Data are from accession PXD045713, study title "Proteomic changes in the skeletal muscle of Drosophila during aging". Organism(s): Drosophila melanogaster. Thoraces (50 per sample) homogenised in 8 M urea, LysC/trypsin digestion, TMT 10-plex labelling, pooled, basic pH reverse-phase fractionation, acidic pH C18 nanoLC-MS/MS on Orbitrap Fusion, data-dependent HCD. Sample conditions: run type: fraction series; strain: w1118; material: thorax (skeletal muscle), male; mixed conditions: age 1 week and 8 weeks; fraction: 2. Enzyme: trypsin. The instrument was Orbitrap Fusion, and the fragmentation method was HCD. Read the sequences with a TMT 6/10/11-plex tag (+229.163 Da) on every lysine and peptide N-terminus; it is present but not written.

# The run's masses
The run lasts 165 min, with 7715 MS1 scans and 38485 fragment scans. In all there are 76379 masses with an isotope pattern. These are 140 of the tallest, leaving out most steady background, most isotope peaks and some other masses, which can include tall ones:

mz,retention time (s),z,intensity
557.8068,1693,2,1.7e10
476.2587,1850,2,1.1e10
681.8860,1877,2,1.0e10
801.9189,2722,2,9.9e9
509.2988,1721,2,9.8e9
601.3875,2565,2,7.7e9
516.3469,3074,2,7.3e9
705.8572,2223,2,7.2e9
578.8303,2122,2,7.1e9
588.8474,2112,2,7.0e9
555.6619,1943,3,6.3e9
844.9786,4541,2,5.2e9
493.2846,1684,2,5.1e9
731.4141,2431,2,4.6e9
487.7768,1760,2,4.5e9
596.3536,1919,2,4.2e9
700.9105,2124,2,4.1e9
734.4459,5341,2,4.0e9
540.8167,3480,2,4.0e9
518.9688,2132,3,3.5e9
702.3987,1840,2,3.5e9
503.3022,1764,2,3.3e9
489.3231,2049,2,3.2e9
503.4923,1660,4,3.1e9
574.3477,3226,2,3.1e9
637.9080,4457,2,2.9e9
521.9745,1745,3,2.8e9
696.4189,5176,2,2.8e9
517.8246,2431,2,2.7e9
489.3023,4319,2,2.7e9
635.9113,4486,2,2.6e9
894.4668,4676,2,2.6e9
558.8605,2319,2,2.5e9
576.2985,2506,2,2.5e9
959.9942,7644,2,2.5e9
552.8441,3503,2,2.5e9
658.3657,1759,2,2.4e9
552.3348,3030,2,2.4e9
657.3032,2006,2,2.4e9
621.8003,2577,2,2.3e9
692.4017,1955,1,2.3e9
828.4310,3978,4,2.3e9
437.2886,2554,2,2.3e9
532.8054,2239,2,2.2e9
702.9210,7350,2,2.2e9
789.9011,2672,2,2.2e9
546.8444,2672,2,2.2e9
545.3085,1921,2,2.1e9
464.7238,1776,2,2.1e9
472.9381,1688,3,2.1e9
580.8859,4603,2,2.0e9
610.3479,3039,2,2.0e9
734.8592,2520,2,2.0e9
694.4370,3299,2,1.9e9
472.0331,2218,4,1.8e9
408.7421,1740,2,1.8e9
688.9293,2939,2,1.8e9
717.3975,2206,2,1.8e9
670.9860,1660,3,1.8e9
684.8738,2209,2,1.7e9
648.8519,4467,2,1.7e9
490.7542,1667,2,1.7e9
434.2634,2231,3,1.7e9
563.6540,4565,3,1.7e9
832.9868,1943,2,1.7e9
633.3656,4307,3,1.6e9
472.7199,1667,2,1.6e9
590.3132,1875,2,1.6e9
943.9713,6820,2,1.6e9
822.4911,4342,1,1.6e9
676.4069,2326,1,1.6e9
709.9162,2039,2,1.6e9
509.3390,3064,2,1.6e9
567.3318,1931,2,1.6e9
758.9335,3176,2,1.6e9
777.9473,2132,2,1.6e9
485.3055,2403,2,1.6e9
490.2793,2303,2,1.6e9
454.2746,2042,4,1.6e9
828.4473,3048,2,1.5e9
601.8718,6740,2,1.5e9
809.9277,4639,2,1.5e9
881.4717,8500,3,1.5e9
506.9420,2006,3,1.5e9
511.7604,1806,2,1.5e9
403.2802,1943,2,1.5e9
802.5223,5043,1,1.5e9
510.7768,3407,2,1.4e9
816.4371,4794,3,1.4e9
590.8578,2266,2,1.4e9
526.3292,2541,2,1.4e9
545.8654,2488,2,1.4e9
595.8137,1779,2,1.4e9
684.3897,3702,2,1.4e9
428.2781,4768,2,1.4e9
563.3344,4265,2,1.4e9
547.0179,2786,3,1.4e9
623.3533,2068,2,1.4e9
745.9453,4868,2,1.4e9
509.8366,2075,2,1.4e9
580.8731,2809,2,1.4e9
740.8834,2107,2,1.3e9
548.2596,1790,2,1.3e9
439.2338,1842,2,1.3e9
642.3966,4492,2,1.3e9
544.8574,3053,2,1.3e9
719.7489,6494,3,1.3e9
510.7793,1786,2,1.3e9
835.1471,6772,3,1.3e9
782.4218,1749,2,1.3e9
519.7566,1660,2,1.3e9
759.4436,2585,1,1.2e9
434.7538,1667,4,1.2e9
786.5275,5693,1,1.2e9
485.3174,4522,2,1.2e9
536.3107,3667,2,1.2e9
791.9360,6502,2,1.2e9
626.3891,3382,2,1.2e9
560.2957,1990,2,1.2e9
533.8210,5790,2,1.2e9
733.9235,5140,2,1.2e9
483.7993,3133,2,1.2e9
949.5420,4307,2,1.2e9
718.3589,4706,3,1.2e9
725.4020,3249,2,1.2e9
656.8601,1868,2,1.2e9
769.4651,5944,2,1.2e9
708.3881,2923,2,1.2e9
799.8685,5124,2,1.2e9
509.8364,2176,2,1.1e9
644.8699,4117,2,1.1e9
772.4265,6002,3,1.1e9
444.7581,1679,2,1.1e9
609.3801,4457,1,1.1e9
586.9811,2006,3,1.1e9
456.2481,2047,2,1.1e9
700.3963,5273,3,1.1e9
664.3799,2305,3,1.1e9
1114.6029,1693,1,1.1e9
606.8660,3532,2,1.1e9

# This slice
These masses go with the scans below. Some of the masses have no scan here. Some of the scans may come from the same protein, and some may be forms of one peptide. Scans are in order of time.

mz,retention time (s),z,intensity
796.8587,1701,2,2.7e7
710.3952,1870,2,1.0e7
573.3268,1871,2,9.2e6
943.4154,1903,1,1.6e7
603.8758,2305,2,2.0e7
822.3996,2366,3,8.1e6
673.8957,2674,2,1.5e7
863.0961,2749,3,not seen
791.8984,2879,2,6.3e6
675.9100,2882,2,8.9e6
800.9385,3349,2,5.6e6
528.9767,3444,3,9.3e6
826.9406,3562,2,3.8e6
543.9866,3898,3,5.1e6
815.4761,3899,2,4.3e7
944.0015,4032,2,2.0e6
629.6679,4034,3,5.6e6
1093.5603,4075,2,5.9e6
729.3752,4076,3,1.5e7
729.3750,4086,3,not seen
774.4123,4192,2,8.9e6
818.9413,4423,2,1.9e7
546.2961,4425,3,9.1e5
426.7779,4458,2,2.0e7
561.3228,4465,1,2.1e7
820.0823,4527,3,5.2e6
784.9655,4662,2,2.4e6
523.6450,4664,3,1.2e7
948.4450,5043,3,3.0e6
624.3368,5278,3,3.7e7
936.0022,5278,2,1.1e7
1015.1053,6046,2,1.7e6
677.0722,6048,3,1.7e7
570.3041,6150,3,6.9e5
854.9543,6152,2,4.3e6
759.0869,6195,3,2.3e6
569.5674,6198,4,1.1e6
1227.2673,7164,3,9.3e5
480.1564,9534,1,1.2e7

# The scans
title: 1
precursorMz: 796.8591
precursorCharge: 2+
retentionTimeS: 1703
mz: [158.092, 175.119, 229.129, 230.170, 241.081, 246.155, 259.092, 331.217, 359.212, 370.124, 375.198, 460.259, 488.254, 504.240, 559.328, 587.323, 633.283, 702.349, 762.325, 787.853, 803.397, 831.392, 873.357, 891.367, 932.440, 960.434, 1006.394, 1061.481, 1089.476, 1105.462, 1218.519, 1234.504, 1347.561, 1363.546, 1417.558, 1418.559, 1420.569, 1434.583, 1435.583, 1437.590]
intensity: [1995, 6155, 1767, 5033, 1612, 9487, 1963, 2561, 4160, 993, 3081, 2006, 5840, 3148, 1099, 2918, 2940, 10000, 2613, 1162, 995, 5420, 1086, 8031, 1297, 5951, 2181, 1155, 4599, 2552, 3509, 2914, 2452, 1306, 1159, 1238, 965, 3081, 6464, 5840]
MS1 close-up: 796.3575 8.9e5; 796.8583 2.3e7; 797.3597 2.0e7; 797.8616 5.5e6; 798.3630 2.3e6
Peak labels: y1 +R = 175.119, y2 +A = 246.155, y3 +E = 375.198, y4 +E = 504.240, y5 +E = 633.283, y6 +E = 762.325, y7 +E = 891.367, y8 +D = 1006.394, y9 +V = 1105.462, y10 +E = 1234.504, b1 +E = 359.212, b2 +E = 488.254, b3 +V = 587.323, b4 +D = 702.349, b5 +E = 831.392, b6 +E = 960.434, b7 +E = 1089.476, b8 +E = 1218.519, b9 +E = 1347.561, y1-NH3 = 158.092, y2-NH3 = 229.129, y7-H2O = 873.357, a1 = 331.217, a2 = 460.259, a3 = 559.328, a5 = 803.397, a6 = 932.440, a7 = 1061.481, p-H2O++ = 787.853, int EE-H2O = 241.081, int EE = 259.092, whole tag = 230.170
Peptide call: EEVDEEEEEAR (confidence 0.99)
Source protein: Anion exchange protein (Ndae1, M9PCF0)

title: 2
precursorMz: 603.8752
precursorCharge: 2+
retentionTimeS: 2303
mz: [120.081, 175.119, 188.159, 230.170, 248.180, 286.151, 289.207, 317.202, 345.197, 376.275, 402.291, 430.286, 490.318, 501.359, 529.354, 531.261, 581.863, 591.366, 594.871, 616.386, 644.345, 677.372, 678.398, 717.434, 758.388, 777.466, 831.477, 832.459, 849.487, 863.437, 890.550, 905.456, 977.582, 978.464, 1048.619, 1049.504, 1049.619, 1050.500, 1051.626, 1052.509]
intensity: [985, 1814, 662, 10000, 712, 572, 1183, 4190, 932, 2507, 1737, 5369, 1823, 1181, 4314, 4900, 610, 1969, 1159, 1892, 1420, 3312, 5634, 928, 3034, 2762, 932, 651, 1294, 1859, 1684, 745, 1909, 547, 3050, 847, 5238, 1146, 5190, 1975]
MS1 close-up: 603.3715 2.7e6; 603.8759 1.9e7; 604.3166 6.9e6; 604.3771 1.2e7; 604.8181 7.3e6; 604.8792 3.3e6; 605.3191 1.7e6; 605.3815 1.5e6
Peak labels: y1 +K = 376.275, y2 +N = 490.318, y3 +T = 591.366, y4 +S = 678.398, y5 +V = 777.466, y6 +L = 890.550, b1 +S = 317.202, b2 +L = 430.286, b3 +V = 529.354, b4 +S = 616.386, b5 +T = 717.434, b6 +N = 831.477, a1 = 289.207, a2 = 402.291, a3 = 501.359, p-H2O++ = 594.871, whole tag = 230.170
Peptide call: SLVSTNK (confidence 0.99)
Source protein: Membrane-associated protein Hem (Hem, P55162)

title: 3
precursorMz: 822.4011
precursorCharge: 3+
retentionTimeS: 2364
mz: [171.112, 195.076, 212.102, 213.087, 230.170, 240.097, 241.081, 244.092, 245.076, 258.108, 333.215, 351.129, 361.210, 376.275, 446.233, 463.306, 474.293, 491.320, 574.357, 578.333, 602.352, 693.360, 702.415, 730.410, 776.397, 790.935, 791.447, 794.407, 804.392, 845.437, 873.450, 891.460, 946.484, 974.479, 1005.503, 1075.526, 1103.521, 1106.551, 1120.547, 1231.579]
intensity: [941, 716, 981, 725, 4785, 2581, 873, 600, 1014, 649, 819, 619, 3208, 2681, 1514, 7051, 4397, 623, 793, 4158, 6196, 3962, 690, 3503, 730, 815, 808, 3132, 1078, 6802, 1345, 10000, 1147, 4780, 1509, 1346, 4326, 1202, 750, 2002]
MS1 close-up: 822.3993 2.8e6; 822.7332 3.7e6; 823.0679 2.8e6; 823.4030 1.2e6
Peak labels: y1 +K = 376.275, y2 +S = 463.306, y3 +D = 578.333, y4 +D = 693.360, y5 +T = 794.407, y6 +P = 891.460, y6++ = 446.233, y7 +N = 1005.503, y8 +T = 1106.551, b1 +M = 361.210, b2 +L = 474.293, b3 +Q = 602.352, b4 +Q = 730.410, b5 +D = 845.437, b6 +E = 974.479, b7 +E = 1103.521, b8 +Q = 1231.579, y5-H2O = 776.397, y6-H2O = 873.450, a1 = 333.215, a3 = 574.357, a4 = 702.415, a6 = 946.484, a7 = 1075.526, int NP = 212.102, int EQ-H2O = 240.097, int QD = 244.092, int DE = 245.076, int EQ = 258.108, whole tag = 230.170
Peptide call: MLQQDEEQQTNPTDDSK (confidence 0.99)
Source protein: Nuclear pore complex protein Nup205 (Nup205, Q8IQV9)

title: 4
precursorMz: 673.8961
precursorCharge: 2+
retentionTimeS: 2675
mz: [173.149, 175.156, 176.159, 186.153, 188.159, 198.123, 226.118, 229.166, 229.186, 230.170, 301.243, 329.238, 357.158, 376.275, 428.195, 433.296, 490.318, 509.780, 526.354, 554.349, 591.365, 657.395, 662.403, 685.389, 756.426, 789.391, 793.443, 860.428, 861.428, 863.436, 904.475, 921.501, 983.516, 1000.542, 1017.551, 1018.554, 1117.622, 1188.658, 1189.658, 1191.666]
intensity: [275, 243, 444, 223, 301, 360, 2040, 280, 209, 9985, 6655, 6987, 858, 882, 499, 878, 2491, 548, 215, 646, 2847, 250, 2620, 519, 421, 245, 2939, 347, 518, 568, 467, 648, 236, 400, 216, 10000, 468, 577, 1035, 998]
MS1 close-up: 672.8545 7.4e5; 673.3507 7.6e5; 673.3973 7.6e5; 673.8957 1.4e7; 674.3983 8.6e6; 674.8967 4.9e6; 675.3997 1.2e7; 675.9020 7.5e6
Peak labels: y1 +K = 376.275, y2 +G = 433.296, y3 +G = 490.318, y4 +T = 591.365, y5 +A = 662.403, y6 +M = 793.443, y7 +Q = 921.501, y8 +P = 1018.554, y8++ = 509.780, b1 +V = 329.238, b3 +PQ = 554.349, b4 +M = 685.389, b5 +A = 756.426, y7-NH3 = 904.475, y8-H2O = 1000.542, a1 = 301.243, a3 = 526.354, a4 = 657.395, int PQ-CO = 198.123, int PQ = 226.118, int PQM = 357.158, int PQMA = 428.195, whole tag = 230.170
Peptide call: VPQMATGGK (confidence 0.99)
Source protein: Nuclear pore complex protein Nup205 (Nup205, Q8IQV9)

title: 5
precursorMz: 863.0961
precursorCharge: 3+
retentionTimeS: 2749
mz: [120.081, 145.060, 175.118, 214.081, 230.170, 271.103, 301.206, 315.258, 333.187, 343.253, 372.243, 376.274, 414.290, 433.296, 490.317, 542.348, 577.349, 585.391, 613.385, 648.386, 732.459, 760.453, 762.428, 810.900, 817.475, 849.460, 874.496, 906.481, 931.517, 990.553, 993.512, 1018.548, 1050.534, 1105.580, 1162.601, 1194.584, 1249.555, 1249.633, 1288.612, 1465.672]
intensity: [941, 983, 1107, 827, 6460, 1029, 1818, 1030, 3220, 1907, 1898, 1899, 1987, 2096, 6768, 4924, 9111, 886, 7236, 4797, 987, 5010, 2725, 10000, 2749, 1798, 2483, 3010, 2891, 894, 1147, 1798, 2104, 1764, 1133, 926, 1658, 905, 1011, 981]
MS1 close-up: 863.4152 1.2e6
Peak labels: y1 +K = 376.274, y2 +G = 433.296, y3 +G = 490.317, y4 +S = 577.349, y5 +A = 648.386, y6 +N = 762.428, y7 +S = 849.460, y8 +G = 906.481, y9 +S = 993.512, y10 +G = 1050.534, y12 +GS = 1194.584, b1 +I = 343.253, b2 +A = 414.290, b3 +Q = 542.348, b4 +A = 613.385, b5 +F = 760.453, b6 +G = 817.475, b7 +G = 874.496, b8 +G = 931.517, b9 +S = 1018.548, b10 +S = 1105.580, b11 +G = 1162.601, b12 +S = 1249.633, y16-NH3 = 1465.672, a1 = 315.258, a4 = 585.391, a5 = 732.459, a9 = 990.553, int GS = 145.060, immonium F = 120.081, whole tag = 230.170
Peptide call: IAQAFGGGSSGSGSGSGSGSNASGGK (confidence 0.99)
Source protein: BcDNA.LD23634 (BcDNA.LD23634, Q9V3Y5)

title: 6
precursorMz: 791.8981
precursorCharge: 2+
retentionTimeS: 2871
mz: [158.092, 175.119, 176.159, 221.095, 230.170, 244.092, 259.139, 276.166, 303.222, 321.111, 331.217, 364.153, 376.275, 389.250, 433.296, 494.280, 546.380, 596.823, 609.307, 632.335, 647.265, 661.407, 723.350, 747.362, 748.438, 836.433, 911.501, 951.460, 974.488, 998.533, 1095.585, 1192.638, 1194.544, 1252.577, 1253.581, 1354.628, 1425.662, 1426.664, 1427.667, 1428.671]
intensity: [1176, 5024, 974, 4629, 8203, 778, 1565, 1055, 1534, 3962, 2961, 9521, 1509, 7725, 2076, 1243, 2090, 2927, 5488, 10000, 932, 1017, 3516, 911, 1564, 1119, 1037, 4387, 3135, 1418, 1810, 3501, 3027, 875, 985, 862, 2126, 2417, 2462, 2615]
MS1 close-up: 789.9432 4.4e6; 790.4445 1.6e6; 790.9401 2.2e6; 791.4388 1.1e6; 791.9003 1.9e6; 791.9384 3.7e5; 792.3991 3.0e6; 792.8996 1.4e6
Peak labels: y1 +R = 175.119, y2 +T = 276.166, y3 +L = 389.250, y6 +AGD = 632.335, y7 +D = 747.362, y9 +NL = 974.488, y11 +YD = 1252.577, b1 +T = 331.217, b2 +Y = 494.280, b3 +D = 609.307, b4 +N = 723.350, b5 +L = 836.433, b6 +D = 951.460, b9 +AGD = 1194.544, y1-NH3 = 158.092, y2-NH3 = 259.139, a1 = 303.222, int DAG = 244.092, whole tag = 230.170, y11 isotope = 1253.581
Peptide call: TYDNLDAGDLTR (confidence 0.99)
Source protein: N-acetylgalactosaminyltransferase 4 (Pgant4, Q8IA42)

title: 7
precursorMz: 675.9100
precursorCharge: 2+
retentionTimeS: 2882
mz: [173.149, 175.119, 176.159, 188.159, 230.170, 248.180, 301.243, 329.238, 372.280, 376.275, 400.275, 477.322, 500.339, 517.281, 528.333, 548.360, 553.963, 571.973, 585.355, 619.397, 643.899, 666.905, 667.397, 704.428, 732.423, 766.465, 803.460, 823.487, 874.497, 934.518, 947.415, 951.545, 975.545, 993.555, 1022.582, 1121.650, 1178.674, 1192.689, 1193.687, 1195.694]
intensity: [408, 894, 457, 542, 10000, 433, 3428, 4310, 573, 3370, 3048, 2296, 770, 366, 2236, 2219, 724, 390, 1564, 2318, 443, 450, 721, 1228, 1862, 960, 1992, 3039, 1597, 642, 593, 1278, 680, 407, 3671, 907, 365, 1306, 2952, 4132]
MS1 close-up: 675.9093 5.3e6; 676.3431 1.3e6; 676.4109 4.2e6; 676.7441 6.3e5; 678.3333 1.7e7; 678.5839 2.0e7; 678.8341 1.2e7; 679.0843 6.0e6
Peak labels: y1 +K = 376.275, y3 +YQ = 667.397, y5 +VG = 823.487, y6 +Q = 951.545, y7 +A = 1022.582, b1 +V = 329.238, b2 +A = 400.275, b3 +Q = 528.333, b7 = 975.545, y6-NH3 = 934.518, a1 = 301.243, a2 = 372.280, a3 = 500.339, p-H2O++ = 666.905, whole tag = 230.170
Peptide call: VAQVGYQK (confidence 0.55); VAQGVYQK (confidence 0.10)
These differ by one swap of neighbours.
Source protein: Intraflagellar transport protein 57 homolog (IFT57, Q9VQS5), if the peptide is right

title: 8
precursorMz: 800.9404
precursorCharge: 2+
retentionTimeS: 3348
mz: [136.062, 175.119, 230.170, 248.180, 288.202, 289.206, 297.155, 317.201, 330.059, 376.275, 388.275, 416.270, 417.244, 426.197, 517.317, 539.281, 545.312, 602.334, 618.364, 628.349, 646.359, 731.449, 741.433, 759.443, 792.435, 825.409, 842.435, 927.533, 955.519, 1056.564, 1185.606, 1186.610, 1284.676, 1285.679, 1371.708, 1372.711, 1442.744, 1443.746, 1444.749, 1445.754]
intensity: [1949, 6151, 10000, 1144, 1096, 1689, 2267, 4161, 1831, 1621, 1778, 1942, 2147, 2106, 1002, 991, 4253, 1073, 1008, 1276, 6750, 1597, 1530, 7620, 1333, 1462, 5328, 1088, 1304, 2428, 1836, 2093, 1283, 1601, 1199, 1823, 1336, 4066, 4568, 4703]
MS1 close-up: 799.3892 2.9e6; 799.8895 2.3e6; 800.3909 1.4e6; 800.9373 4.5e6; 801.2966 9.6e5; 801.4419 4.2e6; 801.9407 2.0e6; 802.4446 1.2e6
Peak labels: y1 +R = 175.119, y3 +LE = 417.244, y7 = 842.435, y8 +L = 955.519, y9 +T = 1056.564, y10 +E = 1185.606, y11 +V = 1284.676, b1 +S = 317.201, b2 +V = 416.270, b3 +E = 545.312, b4 +T = 646.359, b5 +L = 759.443, b7 +PA = 927.533, y7-NH3 = 825.409, b4-H2O = 628.349, b5-H2O = 741.433, a1 = 289.206, a2 = 388.275, a3 = 517.317, a4 = 618.364, a5 = 731.449, int PAQ = 297.155, int PAQE = 426.197, int PAQEL = 539.281, whole tag = 230.170, y10 isotope = 1186.610, y11 isotope = 1285.679
Peptide call: SVETLPAQELER (confidence 0.99)
Source protein: Vacuolar protein sorting-associated protein 8 homolog (Vps8, Q9VRX2)

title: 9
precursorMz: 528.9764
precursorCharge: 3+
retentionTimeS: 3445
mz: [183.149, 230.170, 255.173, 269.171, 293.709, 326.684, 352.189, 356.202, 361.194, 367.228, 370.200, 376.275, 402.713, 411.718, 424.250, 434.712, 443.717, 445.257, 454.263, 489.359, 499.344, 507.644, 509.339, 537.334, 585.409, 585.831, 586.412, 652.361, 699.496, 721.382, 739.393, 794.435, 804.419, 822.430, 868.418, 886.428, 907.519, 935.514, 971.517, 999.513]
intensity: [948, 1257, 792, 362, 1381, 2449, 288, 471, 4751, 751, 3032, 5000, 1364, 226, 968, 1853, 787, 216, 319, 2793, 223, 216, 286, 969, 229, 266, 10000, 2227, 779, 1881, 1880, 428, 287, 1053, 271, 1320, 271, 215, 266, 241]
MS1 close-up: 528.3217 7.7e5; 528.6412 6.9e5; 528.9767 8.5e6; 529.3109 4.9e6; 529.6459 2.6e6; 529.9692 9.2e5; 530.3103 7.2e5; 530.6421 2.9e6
Peak labels: y1 +K = 376.275, y2 +I = 489.359, y3 +P = 586.412, y3++ = 293.709, y4 +L = 699.496, b1 +H = 367.228, b2 +G = 424.250, b3 +L = 537.334, b3++ = 269.171, b4 +D = 652.361, b4++ = 326.684, b5 +S = 739.393, b5++ = 370.200, b6 +M[Oxidation] = 886.428, b6++ = 443.717, b7 +L = 999.513, b5-H2O = 721.382, b5-H2O++ = 361.194, b6-CH4SO = 822.430, b6-H2O = 868.418, b6-H2O++ = 434.712, b7-CH4SO = 935.514, a3 = 509.339, a7 = 971.517, p-CH4SO+++ = 507.644, whole tag = 230.170
Peptide call: HGLDSM[Oxidation]LPIK (confidence 0.99)
Source protein: Dipeptidase B, isoform A (Dip-B, Q9VFQ9)

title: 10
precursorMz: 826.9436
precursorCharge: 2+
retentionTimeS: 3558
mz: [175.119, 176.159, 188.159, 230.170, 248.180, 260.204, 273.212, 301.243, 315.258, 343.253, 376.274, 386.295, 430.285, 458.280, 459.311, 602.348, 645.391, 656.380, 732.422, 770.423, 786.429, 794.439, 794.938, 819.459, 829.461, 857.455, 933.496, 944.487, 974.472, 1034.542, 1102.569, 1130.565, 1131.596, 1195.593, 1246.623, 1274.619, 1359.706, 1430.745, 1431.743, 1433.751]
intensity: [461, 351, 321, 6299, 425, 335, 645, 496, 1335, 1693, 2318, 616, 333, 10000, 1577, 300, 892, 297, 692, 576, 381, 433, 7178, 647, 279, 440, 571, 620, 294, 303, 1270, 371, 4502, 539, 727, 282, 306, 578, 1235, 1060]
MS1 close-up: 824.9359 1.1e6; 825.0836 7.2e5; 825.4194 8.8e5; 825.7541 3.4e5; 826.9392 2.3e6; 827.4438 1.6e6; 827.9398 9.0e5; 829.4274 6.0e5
Peak labels: y1 +K = 376.274, y8 = 1195.593, b1 +L = 343.253, b2 +D = 458.280, b4 +PT = 656.380, b5 +N = 770.423, b6 +S = 857.455, b7 +S = 944.487, b8 +W = 1130.565, y2-CH4SO = 459.311, y3-CH4SO = 645.391, y4-CH4SO = 732.422, y5-CH4SO = 819.459, y6-CH4SO = 933.496, y7-CH4SO = 1034.542, y8-CH4SO = 1131.596, y9-CH4SO = 1246.623, a1 = 315.258, a2 = 430.285, a6 = 829.461, a8 = 1102.569, p-CH4SO++ = 794.938, whole tag = 230.170
Peptide call: LDPTNSSWM[Oxidation]K (confidence 0.90)
Source protein: GH02495p (MESK2, Q8T0V2)

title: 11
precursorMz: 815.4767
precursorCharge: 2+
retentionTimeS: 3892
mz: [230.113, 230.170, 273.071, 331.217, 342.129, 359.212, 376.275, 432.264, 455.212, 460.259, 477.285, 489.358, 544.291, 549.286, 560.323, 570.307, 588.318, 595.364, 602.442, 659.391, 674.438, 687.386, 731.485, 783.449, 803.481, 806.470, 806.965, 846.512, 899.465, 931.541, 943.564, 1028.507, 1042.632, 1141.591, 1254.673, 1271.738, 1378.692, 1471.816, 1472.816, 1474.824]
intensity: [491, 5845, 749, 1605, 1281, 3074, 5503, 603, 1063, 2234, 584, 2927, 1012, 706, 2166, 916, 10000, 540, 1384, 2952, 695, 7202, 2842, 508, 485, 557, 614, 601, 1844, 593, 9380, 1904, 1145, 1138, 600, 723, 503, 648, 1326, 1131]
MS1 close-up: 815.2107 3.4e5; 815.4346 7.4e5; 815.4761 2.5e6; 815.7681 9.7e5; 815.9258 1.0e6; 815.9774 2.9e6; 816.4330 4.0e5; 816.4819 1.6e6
Peak labels: y1 +K = 376.275, y2 +I = 489.358, y3 +I = 602.442, y4 +E = 731.485, y5 +D = 846.512, y6 +P = 943.564, y7 +V = 1042.632, y9 +TQ = 1271.738, b1 +E = 359.212, b2 +T = 460.259, b3 +Q = 588.318, b4 +V = 687.386, b6 +PD = 899.465, b7 +E = 1028.507, b8 +I = 1141.591, b9 +I = 1254.673, b3-H2O = 570.307, a1 = 331.217, a2 = 432.264, a3 = 560.323, a4 = 659.391, p-H2O++ = 806.470, p-NH3++ = 806.965, int TQ = 230.113, int PDE = 342.129, int PDEI = 455.212, whole tag = 230.170
Peptide call: ETQVPDEIIK (confidence 0.99)
Source protein: Nuclear pore complex protein Nup58 (Nup58, Q9VDV3)

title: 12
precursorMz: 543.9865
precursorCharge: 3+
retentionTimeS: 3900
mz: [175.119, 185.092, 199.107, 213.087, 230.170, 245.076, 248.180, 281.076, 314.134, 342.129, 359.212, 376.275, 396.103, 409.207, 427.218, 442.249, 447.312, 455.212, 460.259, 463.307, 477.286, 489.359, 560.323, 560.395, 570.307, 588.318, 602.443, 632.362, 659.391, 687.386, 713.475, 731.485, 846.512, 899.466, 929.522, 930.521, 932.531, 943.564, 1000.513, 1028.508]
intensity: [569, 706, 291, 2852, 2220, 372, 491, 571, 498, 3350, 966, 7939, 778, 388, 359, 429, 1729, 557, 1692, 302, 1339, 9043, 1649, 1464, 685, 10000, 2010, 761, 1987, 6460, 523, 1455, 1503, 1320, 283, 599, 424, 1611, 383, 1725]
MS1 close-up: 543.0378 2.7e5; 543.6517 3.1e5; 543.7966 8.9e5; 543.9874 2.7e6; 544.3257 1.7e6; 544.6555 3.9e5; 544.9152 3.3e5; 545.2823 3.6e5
The same neutral mass as scan 11, at another charge and at about the same time. Recurring here: that scan's b6, b7, y1, y2, y3, y4, y5 and y6.
Peak labels: y1 +K = 376.275, y2 +I = 489.359, y3 +I = 602.443, y4 +E = 731.485, y5 +D = 846.512, y6 +P = 943.564, b1 +E = 359.212, b2 +T = 460.259, b3 +Q = 588.318, b4 +V = 687.386, b6 +PD = 899.466, b7 +E = 1028.508, y4-H2O = 713.475, b2-H2O = 442.249, b3-H2O = 570.307, a3 = 560.323, a4 = 659.391, a7 = 1000.513, int PD-CO = 185.092, int PD = 213.087, int DE = 245.076, int PDE = 342.129, int PDEI = 455.212, whole tag = 230.170
Peptide call: ETQVPDEIIK (confidence 0.99)
Source protein: Nuclear pore complex protein Nup58 (Nup58, Q9VDV3)

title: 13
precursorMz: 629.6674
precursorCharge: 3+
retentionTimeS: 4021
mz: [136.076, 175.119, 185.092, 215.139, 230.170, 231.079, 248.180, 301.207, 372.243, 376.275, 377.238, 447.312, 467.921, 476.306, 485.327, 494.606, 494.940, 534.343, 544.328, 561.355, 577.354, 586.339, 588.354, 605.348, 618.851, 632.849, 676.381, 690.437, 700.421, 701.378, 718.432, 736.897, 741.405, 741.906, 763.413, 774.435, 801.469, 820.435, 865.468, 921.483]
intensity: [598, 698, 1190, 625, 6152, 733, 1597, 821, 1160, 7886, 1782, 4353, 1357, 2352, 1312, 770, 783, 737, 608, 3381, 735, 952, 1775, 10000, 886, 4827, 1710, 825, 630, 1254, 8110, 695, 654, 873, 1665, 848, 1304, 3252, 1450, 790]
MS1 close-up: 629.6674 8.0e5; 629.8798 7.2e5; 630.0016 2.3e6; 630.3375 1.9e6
Peak labels: y1 +K = 376.275, y2 +A = 447.312, y3 +N = 561.355, y4 +D = 676.381, y5 +S = 763.413, y6 +G = 820.435, y7 +T = 921.483, b1 +F = 377.238, b2 +V = 476.306, b3 +E = 605.348, b4 +L = 718.432, b5 +M[Oxidation] = 865.468, y3-NH3 = 544.328, b4-H2O = 700.421, b5-CH4SO = 801.469, a3 = 577.354, a4 = 690.437, whole tag = 230.170
Peptide call: FVELM[Oxidation]TTGSDNAK (confidence 0.99)
Source protein: Tetraspanin (Tsp42Ee, Q8SY17)

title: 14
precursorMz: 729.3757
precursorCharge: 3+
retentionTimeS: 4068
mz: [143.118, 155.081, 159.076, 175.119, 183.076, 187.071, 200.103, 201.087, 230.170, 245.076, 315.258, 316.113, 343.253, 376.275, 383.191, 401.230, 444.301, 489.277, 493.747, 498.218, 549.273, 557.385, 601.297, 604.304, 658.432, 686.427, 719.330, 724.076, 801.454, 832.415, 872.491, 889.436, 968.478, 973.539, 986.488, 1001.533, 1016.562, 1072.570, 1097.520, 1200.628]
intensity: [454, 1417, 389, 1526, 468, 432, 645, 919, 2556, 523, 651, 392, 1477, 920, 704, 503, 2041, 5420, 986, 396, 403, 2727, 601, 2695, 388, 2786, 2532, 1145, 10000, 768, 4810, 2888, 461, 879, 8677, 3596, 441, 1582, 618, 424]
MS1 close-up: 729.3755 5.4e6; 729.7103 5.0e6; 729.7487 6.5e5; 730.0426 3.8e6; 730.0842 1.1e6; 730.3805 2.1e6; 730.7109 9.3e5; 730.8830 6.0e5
Peak labels: y1 +R = 175.119, y5 = 489.277, y6 +D = 604.304, y7 +D = 719.330, y8 +I = 832.415, y9 +G = 889.436, y10 +P = 986.488, y10++ = 493.747, b1 +I = 343.253, b2 +T = 444.301, b3 +L = 557.385, b4 +E = 686.427, b5 +D = 801.454, b6 +A = 872.491, b7 +E = 1001.533, b8 +A = 1072.570, b9 +Q = 1200.628, y10-H2O = 968.478, y11-NH3 = 1097.520, a1 = 315.258, a4 = 658.432, a7 = 973.539, int PG = 155.081, int GT = 159.076, int AE-H2O = 183.076, int DA = 187.071, int AQ = 200.103, int AE = 201.087, int ED = 245.076, int EDA = 316.113, int PGID = 383.191, int PGIDD = 498.218, whole tag = 230.170
Peptide call: ITLEDAEAQPGIDDGTGVR (confidence 0.99)
Source protein: RH62530p (Listericin, Q8MYT6)

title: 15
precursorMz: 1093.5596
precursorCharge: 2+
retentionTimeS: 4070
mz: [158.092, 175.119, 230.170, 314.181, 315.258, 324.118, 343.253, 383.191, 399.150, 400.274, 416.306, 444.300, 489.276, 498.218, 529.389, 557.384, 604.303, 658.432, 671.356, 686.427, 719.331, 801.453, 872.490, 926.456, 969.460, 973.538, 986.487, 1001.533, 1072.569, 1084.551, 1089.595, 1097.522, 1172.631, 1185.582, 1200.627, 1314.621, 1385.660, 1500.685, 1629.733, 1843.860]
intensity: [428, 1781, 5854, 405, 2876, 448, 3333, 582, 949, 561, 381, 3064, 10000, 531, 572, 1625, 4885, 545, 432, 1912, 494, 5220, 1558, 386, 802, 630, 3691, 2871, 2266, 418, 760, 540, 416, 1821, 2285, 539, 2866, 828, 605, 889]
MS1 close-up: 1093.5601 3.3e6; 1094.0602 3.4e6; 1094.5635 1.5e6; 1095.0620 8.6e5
Same neutral mass as scan 14, in a different charge state and at about the same time. The peaks in common include scan 14's b7, b8, b9, y1, y5, y6, y7 and y10.
Peak labels: y1 +R = 175.119, y5 = 489.276, y6 +D = 604.303, y7 +D = 719.331, y10 +PGI = 986.487, y12 +AQ = 1185.582, y13 +E = 1314.621, y14 +A = 1385.660, y15 +D = 1500.685, y16 +E = 1629.733, y18 +TL = 1843.860, b1 +I = 343.253, b2 +T = 444.300, b3 +L = 557.384, b4 +E = 686.427, b5 +D = 801.453, b6 +A = 872.490, b7 +E = 1001.533, b8 +A = 1072.569, b9 +Q = 1200.627, y1-NH3 = 158.092, y3-NH3 = 314.181, y10-NH3 = 969.460, y11-NH3 = 1097.522, a1 = 315.258, a2 = 416.306, a3 = 529.389, a4 = 658.432, a7 = 973.538, a9 = 1172.631, p-H2O++ = 1084.551, int PGID = 383.191, int PGIDD = 498.218, whole tag = 230.170
Peptide call: ITLEDAEAQPGIDDGTGVR (confidence 0.99)
Source protein: RH62530p (Listericin, Q8MYT6)

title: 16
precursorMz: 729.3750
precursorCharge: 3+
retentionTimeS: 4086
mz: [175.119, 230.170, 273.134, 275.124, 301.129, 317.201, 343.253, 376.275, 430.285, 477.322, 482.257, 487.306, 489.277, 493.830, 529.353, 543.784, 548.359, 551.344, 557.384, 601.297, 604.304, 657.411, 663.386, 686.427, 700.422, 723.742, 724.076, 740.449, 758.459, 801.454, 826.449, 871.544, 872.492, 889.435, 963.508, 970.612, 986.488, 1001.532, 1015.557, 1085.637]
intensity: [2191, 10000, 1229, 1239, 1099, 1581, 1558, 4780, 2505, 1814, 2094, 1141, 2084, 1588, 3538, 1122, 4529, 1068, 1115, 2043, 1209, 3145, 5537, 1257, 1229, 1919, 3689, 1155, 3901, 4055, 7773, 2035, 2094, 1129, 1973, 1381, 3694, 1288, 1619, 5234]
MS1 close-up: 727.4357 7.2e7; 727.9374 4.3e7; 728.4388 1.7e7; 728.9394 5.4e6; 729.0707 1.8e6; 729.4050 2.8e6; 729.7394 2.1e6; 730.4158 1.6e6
Same neutral mass as scan 15, at another charge and at about the same time. The peaks in common include scan 15's b4, b5, b6, b7, y1, y5, y6 and y10.
Peak labels: y1 +R = 175.119, y5 = 489.277, y6 +D = 604.304, y9 +GID = 889.435, y10 +P = 986.488, b1 +I = 343.253, b3 +TL = 557.384, b4 +E = 686.427, b5 +D = 801.454, b6 +A = 872.492, b7 +E = 1001.532, whole tag = 230.170
Peptide call: ITLEDAEAQPGIDDGTGVR (confidence 0.99)
Source protein: RH62530p (Listericin, Q8MYT6)

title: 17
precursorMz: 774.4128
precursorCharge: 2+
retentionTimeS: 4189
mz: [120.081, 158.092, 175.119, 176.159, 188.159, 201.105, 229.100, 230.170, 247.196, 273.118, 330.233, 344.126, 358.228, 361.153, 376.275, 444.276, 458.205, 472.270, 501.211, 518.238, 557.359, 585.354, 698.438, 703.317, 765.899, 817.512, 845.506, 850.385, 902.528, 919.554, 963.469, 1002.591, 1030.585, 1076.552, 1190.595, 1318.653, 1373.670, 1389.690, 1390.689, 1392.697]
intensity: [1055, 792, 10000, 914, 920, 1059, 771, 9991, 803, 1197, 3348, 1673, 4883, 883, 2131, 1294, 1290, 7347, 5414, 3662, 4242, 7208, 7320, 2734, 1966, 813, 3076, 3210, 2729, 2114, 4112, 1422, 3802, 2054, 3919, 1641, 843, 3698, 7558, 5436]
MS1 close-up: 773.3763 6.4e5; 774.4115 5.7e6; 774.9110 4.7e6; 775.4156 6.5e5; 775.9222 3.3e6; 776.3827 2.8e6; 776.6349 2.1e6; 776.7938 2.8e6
Peak labels: y1 +R = 175.119, y4 +PMD = 518.238, y6 +GQ = 703.317, y7 +F = 850.385, y8 +L = 963.469, y9 +I = 1076.552, y10 +N = 1190.595, b1 +Q = 358.228, b2 +N = 472.270, b3 +I = 585.354, b4 +L = 698.438, b5 +F = 845.506, b6 +G = 902.528, b7 +Q = 1030.585, y1-NH3 = 158.092, y2-NH3 = 273.118, y4-NH3 = 501.211, a1 = 330.233, a2 = 444.276, a3 = 557.359, a5 = 817.512, a7 = 1002.591, p-NH3++ = 765.899, int PM-CO = 201.105, int PM = 229.100, int PMD = 344.126, immonium F = 120.081, whole tag = 230.170
Peptide call: QNILFGQPMDR (confidence 0.99)
Source protein: RE10805p (CG7627-RA, B3DN70)

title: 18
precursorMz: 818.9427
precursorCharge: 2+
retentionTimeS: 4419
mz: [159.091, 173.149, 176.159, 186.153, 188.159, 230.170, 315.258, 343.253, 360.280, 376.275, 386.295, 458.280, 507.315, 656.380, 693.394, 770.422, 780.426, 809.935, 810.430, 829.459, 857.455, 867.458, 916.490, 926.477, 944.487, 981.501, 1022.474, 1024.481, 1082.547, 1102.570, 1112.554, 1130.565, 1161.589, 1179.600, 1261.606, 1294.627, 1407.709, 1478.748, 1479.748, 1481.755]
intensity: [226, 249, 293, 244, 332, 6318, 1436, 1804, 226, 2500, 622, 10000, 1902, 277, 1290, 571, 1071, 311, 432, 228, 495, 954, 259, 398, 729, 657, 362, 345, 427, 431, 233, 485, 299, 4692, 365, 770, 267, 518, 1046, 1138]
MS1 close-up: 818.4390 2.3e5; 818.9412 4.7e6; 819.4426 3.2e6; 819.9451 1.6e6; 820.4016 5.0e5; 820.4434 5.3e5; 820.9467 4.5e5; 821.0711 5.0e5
Compared with scan 10, the neutral mass is about 16.00 Da lighter. Shared peaks include that scan's b1, b2, b4, b5, b6, b7, b8 and y1. Shifted by that mass: that scan's y8 to 1179.600.
Peak labels: y1 +K = 376.275, y2 +M = 507.315, y3 +W = 693.394, y4 +S = 780.426, y5 +S = 867.458, y6 +N = 981.501, y7 +T = 1082.547, y8 +P = 1179.600, y9 +D = 1294.627, b1 +L = 343.253, b2 +D = 458.280, b4 +PT = 656.380, b5 +N = 770.422, b6 +S = 857.455, b7 +S = 944.487, b8 +W = 1130.565, b9 +M = 1261.606, y8-H2O = 1161.589, b7-H2O = 926.477, b8-H2O = 1112.554, a1 = 315.258, a6 = 829.459, a7 = 916.490, a8 = 1102.570, p-H2O++ = 809.935, p-NH3++ = 810.430, immonium W = 159.091, whole tag = 230.170
Peptide call: LDPTNSSWMK (confidence 0.99)
Source protein: GH02495p (MESK2, Q8T0V2)

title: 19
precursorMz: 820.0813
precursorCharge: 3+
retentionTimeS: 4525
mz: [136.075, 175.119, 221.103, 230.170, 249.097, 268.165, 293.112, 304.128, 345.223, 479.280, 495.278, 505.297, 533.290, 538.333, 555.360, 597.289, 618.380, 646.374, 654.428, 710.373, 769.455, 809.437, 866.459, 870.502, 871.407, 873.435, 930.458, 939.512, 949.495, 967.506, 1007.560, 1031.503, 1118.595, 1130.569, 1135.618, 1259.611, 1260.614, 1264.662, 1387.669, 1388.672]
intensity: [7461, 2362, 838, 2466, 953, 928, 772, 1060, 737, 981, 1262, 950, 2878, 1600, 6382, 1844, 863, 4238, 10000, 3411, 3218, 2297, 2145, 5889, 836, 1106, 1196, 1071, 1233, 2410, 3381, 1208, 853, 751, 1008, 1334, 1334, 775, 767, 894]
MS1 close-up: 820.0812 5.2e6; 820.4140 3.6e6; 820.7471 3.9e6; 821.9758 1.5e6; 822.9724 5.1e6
Peak labels: y1 +R = 175.119, y3 +GI = 345.223, y5 +PL = 555.360, y6 +V = 654.428, y7 +D = 769.455, y8 +T = 870.502, y9 +H = 1007.560, y10 +Q = 1135.618, y11 +E = 1264.662, b3 +M[Oxidation]GY = 597.289, b4 +L = 710.373, b5 +Y = 873.435, b6 +G = 930.458, b7 +T = 1031.503, y5-NH3 = 538.333, y9-H2O++ = 495.278, y10-NH3 = 1118.595, b3-CH4SO = 533.290, b4-CH4SO = 646.374, b5-CH4SO = 809.437, b6-CH4SO = 866.459, b7-CH4SO = 967.506, b8-CH4SO = 1130.569, b9-CH4SO = 1259.611, b10-CH4SO = 1387.669, int PLG = 268.165, int YE = 293.112, immonium Y = 136.075, whole tag = 230.170, b9-CH4SO isotope = 1260.614, b10-CH4SO isotope = 1388.672
Peptide call: M[Oxidation]GYLYGTYEQHTDVPLGIR (confidence 0.99)
Source protein: Nuclear protein localization protein 4 homolog (Npl4, Q9VBP9)

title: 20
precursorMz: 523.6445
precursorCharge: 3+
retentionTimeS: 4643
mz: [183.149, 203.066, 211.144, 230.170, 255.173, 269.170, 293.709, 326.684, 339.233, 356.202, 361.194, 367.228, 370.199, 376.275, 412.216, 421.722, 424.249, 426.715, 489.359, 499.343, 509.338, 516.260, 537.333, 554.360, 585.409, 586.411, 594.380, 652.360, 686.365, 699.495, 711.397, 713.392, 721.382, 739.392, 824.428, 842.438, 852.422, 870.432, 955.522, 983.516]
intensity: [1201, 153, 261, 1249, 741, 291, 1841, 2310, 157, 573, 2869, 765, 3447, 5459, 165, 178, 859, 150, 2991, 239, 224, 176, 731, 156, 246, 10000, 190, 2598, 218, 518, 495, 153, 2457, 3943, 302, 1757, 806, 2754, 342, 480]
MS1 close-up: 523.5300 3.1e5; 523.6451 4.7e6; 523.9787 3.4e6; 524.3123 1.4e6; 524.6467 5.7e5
Relative to scan 9, the neutral mass is about 16.00 Da lighter. Shared peaks include that scan's b4++, b5, b5++, y1, y2, y3, y3++ and y4. Shifted by that mass: scan 9's b6 to 870.432, b7 to 983.516.
Peak labels: y1 +K = 376.275, y2 +I = 489.359, y3 +P = 586.411, y3++ = 293.709, y4 +L = 699.495, b1 +H = 367.228, b2 +G = 424.249, b3 +L = 537.333, b3++ = 269.170, b4 +D = 652.360, b4++ = 326.684, b5 +S = 739.392, b5++ = 370.199, b6 +M = 870.432, b7 +L = 983.516, b5-H2O = 721.382, b5-H2O++ = 361.194, b6-H2O = 852.422, b6-H2O++ = 426.715, a1 = 339.233, a3 = 509.338, a5 = 711.397, a6 = 842.438, a7 = 955.522, int LP-CO = 183.149, int DS = 203.066, int LP = 211.144, whole tag = 230.170
Peptide call: HGLDSMLPIK (confidence 0.99)
Source protein: Dipeptidase B, isoform A (Dip-B, Q9VFQ9)

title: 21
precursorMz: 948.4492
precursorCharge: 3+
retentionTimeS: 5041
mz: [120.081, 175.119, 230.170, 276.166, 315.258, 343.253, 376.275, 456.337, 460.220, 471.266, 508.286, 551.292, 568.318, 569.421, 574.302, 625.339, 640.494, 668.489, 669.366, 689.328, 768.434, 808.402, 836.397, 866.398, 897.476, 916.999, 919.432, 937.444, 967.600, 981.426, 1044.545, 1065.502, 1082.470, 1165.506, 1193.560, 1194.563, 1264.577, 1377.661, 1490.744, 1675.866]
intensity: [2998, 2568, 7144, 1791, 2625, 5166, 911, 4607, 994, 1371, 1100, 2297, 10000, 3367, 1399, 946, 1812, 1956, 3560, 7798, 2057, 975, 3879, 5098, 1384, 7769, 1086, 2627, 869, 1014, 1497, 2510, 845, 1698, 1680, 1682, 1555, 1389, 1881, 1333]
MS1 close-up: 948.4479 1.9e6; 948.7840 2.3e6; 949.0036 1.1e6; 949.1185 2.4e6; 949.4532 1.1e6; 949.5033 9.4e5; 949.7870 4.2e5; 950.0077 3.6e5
Peak labels: y1 +R = 175.119, y4 +PAQ = 471.266, y5 +P = 568.318, y6 +T = 669.366, y7 +V = 768.434, y8 +E = 897.476, y9 +F = 1044.545, b4 = 574.302, b5 +D = 689.328, b6 +F = 836.397, b7 +T = 937.444, b8 +Q = 1065.502, b9 +Q = 1193.560, y5-NH3 = 551.292, b7-H2O = 919.432, a6 = 808.402, immonium F = 120.081, whole tag = 230.170, b9 isotope = 1194.563
Peptide call: TGGEDFTQQFTENDFEVTPPAQR (confidence 0.99)
Source protein: Anion exchange protein (Ndae1, M9PCF0)

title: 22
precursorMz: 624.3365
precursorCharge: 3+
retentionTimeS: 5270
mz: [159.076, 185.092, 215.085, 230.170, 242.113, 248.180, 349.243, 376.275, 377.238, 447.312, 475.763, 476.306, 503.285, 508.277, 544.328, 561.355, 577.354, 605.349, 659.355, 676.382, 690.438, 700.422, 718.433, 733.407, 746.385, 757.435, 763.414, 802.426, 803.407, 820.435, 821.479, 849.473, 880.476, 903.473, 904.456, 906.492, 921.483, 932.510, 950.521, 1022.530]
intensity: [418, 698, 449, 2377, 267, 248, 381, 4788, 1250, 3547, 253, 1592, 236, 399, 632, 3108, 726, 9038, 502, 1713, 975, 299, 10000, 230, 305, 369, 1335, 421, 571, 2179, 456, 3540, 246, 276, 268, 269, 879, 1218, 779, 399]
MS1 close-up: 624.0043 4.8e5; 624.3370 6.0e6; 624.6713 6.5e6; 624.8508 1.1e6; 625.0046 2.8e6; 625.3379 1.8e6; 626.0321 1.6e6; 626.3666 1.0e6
Against scan 13, this peptide measures about 15.99 Da lighter. The peaks in common include scan 13's b4, y1, y2, y3, y4, y5, y6 and y7. Moved by the same mass: scan 13's b5 to 849.473.
Peak labels: y1 +K = 376.275, y2 +A = 447.312, y3 +N = 561.355, y4 +D = 676.382, y5 +S = 763.414, y6 +G = 820.435, y7 +T = 921.483, y8 +T = 1022.530, b1 +F = 377.238, b2 +V = 476.306, b3 +E = 605.349, b4 +L = 718.433, b5 +M = 849.473, b6 +T = 950.521, y3-NH3 = 544.328, y4-NH3 = 659.355, y5-NH3 = 746.385, y6-H2O = 802.426, y6-NH3 = 803.407, y7-H2O = 903.473, y7-NH3 = 904.456, b4-H2O = 700.422, b6-H2O = 932.510, a1 = 349.243, a3 = 577.354, a4 = 690.438, a5 = 821.479, int TG = 159.076, whole tag = 230.170
Peptide call: FVELMTTGSDNAK (confidence 0.99)
Source protein: Tetraspanin (Tsp42Ee, Q8SY17)

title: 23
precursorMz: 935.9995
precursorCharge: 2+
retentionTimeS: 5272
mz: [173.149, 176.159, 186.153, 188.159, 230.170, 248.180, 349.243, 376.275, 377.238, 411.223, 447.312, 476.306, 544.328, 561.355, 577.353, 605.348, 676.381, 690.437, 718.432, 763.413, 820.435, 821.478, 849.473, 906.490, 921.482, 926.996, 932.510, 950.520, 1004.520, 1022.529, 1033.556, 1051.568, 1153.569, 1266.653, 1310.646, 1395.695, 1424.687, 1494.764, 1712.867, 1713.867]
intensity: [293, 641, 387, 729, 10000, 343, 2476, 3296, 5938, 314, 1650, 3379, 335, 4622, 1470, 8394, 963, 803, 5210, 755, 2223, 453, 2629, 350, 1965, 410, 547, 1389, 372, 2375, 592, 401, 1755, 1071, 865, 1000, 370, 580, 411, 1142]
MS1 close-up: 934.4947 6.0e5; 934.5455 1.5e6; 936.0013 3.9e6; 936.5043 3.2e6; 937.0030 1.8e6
The same neutral mass as scan 22, at another charge and at about the same time. Shared peaks include that scan's y1, y2, y3, y4, y5, y6, y7 and y8.
Peak labels: y1 +K = 376.275, y2 +A = 447.312, y3 +N = 561.355, y4 +D = 676.381, y5 +S = 763.413, y6 +G = 820.435, y7 +T = 921.482, y8 +T = 1022.529, y9 +M = 1153.569, y10 +L = 1266.653, y11 +E = 1395.695, y12 +V = 1494.764, b1 +F = 377.238, b2 +V = 476.306, b3 +E = 605.348, b4 +L = 718.432, b5 +M = 849.473, b6 +T = 950.520, b7 +T = 1051.568, b10 +GSD = 1310.646, b11 +N = 1424.687, y3-NH3 = 544.328, y8-H2O = 1004.520, b6-H2O = 932.510, b7-H2O = 1033.556, a1 = 349.243, a3 = 577.353, a4 = 690.437, a5 = 821.478, p-H2O++ = 926.996, whole tag = 230.170
Peptide call: FVELMTTGSDNAK (confidence 0.99)
Source protein: Tetraspanin (Tsp42Ee, Q8SY17)

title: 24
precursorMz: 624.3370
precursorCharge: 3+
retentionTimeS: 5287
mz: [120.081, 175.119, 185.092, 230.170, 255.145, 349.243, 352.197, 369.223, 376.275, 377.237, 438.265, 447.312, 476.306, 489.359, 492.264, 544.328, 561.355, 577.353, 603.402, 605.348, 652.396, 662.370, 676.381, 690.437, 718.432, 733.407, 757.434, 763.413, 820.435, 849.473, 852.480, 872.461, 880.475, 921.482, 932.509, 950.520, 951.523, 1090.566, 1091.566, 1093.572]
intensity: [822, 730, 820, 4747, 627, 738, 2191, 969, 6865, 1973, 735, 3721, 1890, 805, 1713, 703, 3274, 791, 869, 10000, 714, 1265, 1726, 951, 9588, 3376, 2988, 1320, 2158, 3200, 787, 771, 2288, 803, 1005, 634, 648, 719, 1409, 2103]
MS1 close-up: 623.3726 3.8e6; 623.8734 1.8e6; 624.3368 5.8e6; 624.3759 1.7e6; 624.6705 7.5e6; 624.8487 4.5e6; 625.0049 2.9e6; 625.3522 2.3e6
Same precursor as scan 22 and at about the same time. Shared peaks include scan 22's b6, y1, y2, y3, y4, y5, y6 and y7.
Peak labels: y1 +K = 376.275, y2 +A = 447.312, y3 +N = 561.355, y4 +D = 676.381, y5 +S = 763.413, y6 +G = 820.435, y7 +T = 921.482, b1 +F = 377.237, b2 +V = 476.306, b3 +E = 605.348, b4 +L = 718.432, b5 +M = 849.473, b6 +T = 950.520, y3-NH3 = 544.328, b6-H2O = 932.509, a1 = 349.243, a3 = 577.353, a4 = 690.437, immonium F = 120.081, whole tag = 230.170, b6 isotope = 951.523
Peptide call: FVELMTTGSDNAK (confidence 0.99)
Source protein: Tetraspanin (Tsp42Ee, Q8SY17)

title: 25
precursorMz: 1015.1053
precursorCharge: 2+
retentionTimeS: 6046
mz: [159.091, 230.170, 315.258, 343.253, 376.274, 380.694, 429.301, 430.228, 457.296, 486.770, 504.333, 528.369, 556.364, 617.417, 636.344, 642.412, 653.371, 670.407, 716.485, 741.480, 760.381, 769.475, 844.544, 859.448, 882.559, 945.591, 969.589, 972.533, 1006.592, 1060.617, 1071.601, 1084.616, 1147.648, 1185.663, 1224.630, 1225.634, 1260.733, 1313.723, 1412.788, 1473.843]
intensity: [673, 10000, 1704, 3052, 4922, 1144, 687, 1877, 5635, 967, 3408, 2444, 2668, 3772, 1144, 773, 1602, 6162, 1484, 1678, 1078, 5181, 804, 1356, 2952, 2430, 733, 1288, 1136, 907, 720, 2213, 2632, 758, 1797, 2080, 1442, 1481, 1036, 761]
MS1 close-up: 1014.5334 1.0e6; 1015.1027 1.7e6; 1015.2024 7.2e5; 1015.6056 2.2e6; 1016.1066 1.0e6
Peak labels: y1 +K = 376.274, y2 +Q = 504.333, y3 +L = 617.417, y4 +V = 716.485, y5 +Q = 844.544, y6 +T = 945.591, y7 +D = 1060.617, y8 +S = 1147.648, y9 +I = 1260.733, y11 +NV = 1473.843, b1 +L = 343.253, b2 +N = 457.296, b3 +V = 556.364, b4 +N = 670.407, b5 +V = 769.475, b6 +I = 882.559, b7 +S = 969.589, b8 +D = 1084.616, b9 +T = 1185.663, b10 +Q = 1313.723, b11 +V = 1412.788, a1 = 315.258, a2 = 429.301, a3 = 528.369, a4 = 642.412, a5 = 741.480, p-NH3++ = 1006.592, whole tag = 230.170
Peptide call: LNVNVISDTQVLQK (confidence 0.99)
Source protein: Dipeptidase B, isoform A (Dip-B, Q9VFQ9)

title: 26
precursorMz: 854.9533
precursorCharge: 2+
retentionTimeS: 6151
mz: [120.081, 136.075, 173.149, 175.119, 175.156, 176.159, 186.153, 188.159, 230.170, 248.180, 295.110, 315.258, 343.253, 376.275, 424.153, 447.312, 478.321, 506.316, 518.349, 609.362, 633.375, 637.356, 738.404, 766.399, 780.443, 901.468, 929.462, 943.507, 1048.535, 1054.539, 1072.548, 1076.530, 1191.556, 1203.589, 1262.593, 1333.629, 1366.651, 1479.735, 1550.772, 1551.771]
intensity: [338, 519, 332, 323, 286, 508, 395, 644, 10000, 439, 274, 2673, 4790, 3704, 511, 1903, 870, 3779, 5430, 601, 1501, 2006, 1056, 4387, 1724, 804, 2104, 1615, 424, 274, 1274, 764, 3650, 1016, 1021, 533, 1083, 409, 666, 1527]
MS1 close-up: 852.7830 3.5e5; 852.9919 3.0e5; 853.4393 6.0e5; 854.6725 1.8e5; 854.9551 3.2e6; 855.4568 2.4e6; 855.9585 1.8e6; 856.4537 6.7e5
Peak labels: y1 +K = 376.275, y2 +A = 447.312, y3 +A = 518.349, y4 +D = 633.375, y5 +F = 780.443, y6 +Y = 943.507, y7 +E = 1072.548, y8 +M = 1203.589, y9 +Y = 1366.651, b1 +L = 343.253, b2 +Y = 506.316, b3 +M = 637.356, b4 +E = 766.399, b5 +Y = 929.462, b6 +F = 1076.530, b7 +D = 1191.556, b8 +A = 1262.593, b9 +A = 1333.629, y7-H2O = 1054.539, a1 = 315.258, a2 = 478.321, a3 = 609.362, a4 = 738.404, a5 = 901.468, a6 = 1048.535, int YM = 295.110, int YME = 424.153, immonium F = 120.081, immonium Y = 136.075, whole tag = 230.170
Peptide call: LYMEYFDAAK (confidence 0.99)
Source protein: non-specific serine/threonine protein kinase (Tcs5, Q9VRJ6)

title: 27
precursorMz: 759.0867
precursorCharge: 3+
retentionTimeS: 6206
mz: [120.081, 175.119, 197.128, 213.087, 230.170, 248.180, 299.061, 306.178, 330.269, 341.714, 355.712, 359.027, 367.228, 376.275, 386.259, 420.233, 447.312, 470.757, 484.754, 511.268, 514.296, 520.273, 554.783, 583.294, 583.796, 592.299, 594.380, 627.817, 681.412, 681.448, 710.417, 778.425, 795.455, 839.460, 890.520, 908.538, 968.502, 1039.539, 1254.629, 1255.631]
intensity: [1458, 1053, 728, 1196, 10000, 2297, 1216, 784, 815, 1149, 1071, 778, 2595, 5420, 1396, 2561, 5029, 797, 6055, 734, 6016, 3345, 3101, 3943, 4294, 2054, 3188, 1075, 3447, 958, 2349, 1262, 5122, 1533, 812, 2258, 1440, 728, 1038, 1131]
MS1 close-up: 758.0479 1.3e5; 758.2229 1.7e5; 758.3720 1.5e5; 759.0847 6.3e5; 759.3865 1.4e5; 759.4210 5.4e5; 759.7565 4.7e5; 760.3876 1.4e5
Peak labels: y1 +K = 376.275, y2 +A = 447.312, y3 +F = 594.380, y4 +S = 681.412, y5 +N = 795.455, y6 +L = 908.538, b1 +H = 367.228, b2 +F = 514.296, b3++ +P = 306.178, b4 +V = 710.417, b4++ = 355.712, b5 +E = 839.460, b5++ = 420.233, b6 +E = 968.502, b6++ = 484.754, b7 +A = 1039.539, b7++ = 520.273, b9++ +SG = 592.299, b10 +A = 1254.629, b10++ = 627.817, y5-NH3 = 778.425, y6-H2O = 890.520, b7-H2O++ = 511.268, b8-H2O++ = 554.783, b9-H2O++ = 583.294, int PV = 197.128, immonium F = 120.081, whole tag = 230.170, b9-H2O++ isotope = 583.796, b10 isotope = 1255.631
Peptide call: HFPVEEASGALLNSFAK (confidence 0.99)
Source protein: Putative lipoyltransferase 2, mitochondrial (Lipt2, Q9VN27)

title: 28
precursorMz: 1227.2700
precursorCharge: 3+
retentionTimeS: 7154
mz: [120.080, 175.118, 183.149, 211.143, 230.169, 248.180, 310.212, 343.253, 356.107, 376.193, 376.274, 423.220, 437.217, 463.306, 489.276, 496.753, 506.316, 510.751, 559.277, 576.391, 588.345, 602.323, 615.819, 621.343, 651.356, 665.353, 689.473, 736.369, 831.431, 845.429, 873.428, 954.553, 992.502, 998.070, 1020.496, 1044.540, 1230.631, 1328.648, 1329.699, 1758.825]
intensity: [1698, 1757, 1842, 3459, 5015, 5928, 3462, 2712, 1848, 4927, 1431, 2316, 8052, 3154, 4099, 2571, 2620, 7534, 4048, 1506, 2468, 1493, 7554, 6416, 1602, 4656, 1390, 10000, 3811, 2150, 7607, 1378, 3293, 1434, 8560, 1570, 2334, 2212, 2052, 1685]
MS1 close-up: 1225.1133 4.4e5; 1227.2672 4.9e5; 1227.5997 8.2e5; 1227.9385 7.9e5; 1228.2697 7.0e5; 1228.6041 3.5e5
Peak labels: y1 +R = 175.118, y3 +SN = 376.193, y4 +I = 489.276, y5 +V = 588.345, y7 +NE = 831.431, y9 +NV = 1044.540, b1 +L = 343.253, b2 +Y = 506.316, b3 +D = 621.343, b4 +D = 736.369, b5 +H = 873.428, b5++ = 437.217, b6 +F = 1020.496, b6++ = 510.751, b7++ +P = 559.277, b8 +L = 1230.631, b8++ = 615.819, b9 +V = 1329.699, b9++ = 665.353, y12-CH4SO = 1328.648, y17-CH4SO = 1758.825, b15-H2O++ = 992.502, a5 = 845.429, int PL-CO = 183.149, int PL = 211.143, int PLV = 310.212, immonium F = 120.080, whole tag = 230.169
Peptide call: LYDDHFPLVIWQTGSGTQSNM[Oxidation]NVNEVISNR (confidence 0.98)
Source protein: fumarate hydratase (Fum1, Q8SXM1)

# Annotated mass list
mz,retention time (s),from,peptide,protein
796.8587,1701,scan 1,EEVDEEEEEAR,Ndae1
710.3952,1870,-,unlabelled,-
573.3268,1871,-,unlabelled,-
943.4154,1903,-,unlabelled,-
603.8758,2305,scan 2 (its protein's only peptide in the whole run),SLVSTNK,Hem (rests on one peptide)
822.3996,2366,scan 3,MLQQDEEQQTNPTDDSK,Nup205
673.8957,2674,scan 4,VPQMATGGK,Nup205
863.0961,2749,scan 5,IAQAFGGGSSGSGSGSGSGSNASGGK,BcDNA.LD23634 (Q9V3Y5)
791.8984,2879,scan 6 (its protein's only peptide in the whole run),TYDNLDAGDLTR,Pgant4 (rests on one peptide)
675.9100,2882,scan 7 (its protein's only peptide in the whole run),VAQVGYQK (uncertain),"IFT57, if the peptide is right (rests on one peptide)"
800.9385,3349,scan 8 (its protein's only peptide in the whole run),SVETLPAQELER,Vps8 (rests on one peptide)
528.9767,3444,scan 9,HGLDSM[Oxidation]LPIK,Dip-B
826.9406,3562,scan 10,LDPTNSSWM[Oxidation]K,MESK2
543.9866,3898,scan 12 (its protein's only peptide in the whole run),ETQVPDEIIK,Nup58 (rests on one peptide)
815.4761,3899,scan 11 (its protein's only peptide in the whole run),ETQVPDEIIK,Nup58 (rests on one peptide)
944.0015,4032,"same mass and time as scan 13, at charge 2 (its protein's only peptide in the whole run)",FVELM[Oxidation]TTGSDNAK,Tsp42Ee (rests on one peptide)
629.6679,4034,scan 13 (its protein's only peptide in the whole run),FVELM[Oxidation]TTGSDNAK,Tsp42Ee (rests on one peptide)
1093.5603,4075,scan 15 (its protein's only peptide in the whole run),ITLEDAEAQPGIDDGTGVR,Listericin (rests on one peptide)
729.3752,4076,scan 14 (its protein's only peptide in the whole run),ITLEDAEAQPGIDDGTGVR,Listericin (rests on one peptide)
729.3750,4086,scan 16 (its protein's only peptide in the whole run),ITLEDAEAQPGIDDGTGVR,Listericin (rests on one peptide)
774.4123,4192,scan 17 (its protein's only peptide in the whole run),QNILFGQPMDR,RE10805p (B3DN70) (rests on one peptide)
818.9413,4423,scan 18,LDPTNSSWMK,MESK2
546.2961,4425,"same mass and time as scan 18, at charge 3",LDPTNSSWMK,MESK2
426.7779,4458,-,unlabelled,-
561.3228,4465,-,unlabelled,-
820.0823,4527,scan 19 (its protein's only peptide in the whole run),M[Oxidation]GYLYGTYEQHTDVPLGIR,Npl4 (rests on one peptide)
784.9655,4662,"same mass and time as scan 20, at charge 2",HGLDSMLPIK,Dip-B
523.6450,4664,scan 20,HGLDSMLPIK,Dip-B
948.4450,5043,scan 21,TGGEDFTQQFTENDFEVTPPAQR,Ndae1
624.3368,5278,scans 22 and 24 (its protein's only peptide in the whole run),FVELMTTGSDNAK,Tsp42Ee (rests on one peptide)
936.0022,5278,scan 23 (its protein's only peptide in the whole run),FVELMTTGSDNAK,Tsp42Ee (rests on one peptide)
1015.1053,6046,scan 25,LNVNVISDTQVLQK,Dip-B
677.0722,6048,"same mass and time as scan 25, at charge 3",LNVNVISDTQVLQK,Dip-B
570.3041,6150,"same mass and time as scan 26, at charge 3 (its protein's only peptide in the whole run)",LYMEYFDAAK,Tcs5 (rests on one peptide)
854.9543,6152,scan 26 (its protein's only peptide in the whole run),LYMEYFDAAK,Tcs5 (rests on one peptide)
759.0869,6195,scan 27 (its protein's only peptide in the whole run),HFPVEEASGALLNSFAK,Lipt2 (rests on one peptide)
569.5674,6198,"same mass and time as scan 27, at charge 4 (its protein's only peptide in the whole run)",HFPVEEASGALLNSFAK,Lipt2 (rests on one peptide)
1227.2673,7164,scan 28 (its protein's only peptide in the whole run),LYDDHFPLVIWQTGSGTQSNM[Oxidation]NVNEVISNR,Fum1 (rests on one peptide)
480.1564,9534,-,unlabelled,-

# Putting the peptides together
- Scans 1 and 21: 2 peptides of Anion exchange protein (Ndae1, M9PCF0). These scans cover residues 29-51 and 427-437 of its 1067 residues.
- Scans 3 and 4: 2 peptides of Nuclear pore complex protein Nup205 (Nup205, Q8IQV9). These scans cover residues 546-554 and 1839-1855 of its 2090 residues.
- Scans 9, 20 and 25: 2 peptides of Dipeptidase B, isoform A (Dip-B, Q9VFQ9). These scans cover residues 201-214 and 467-476 of its 508 residues.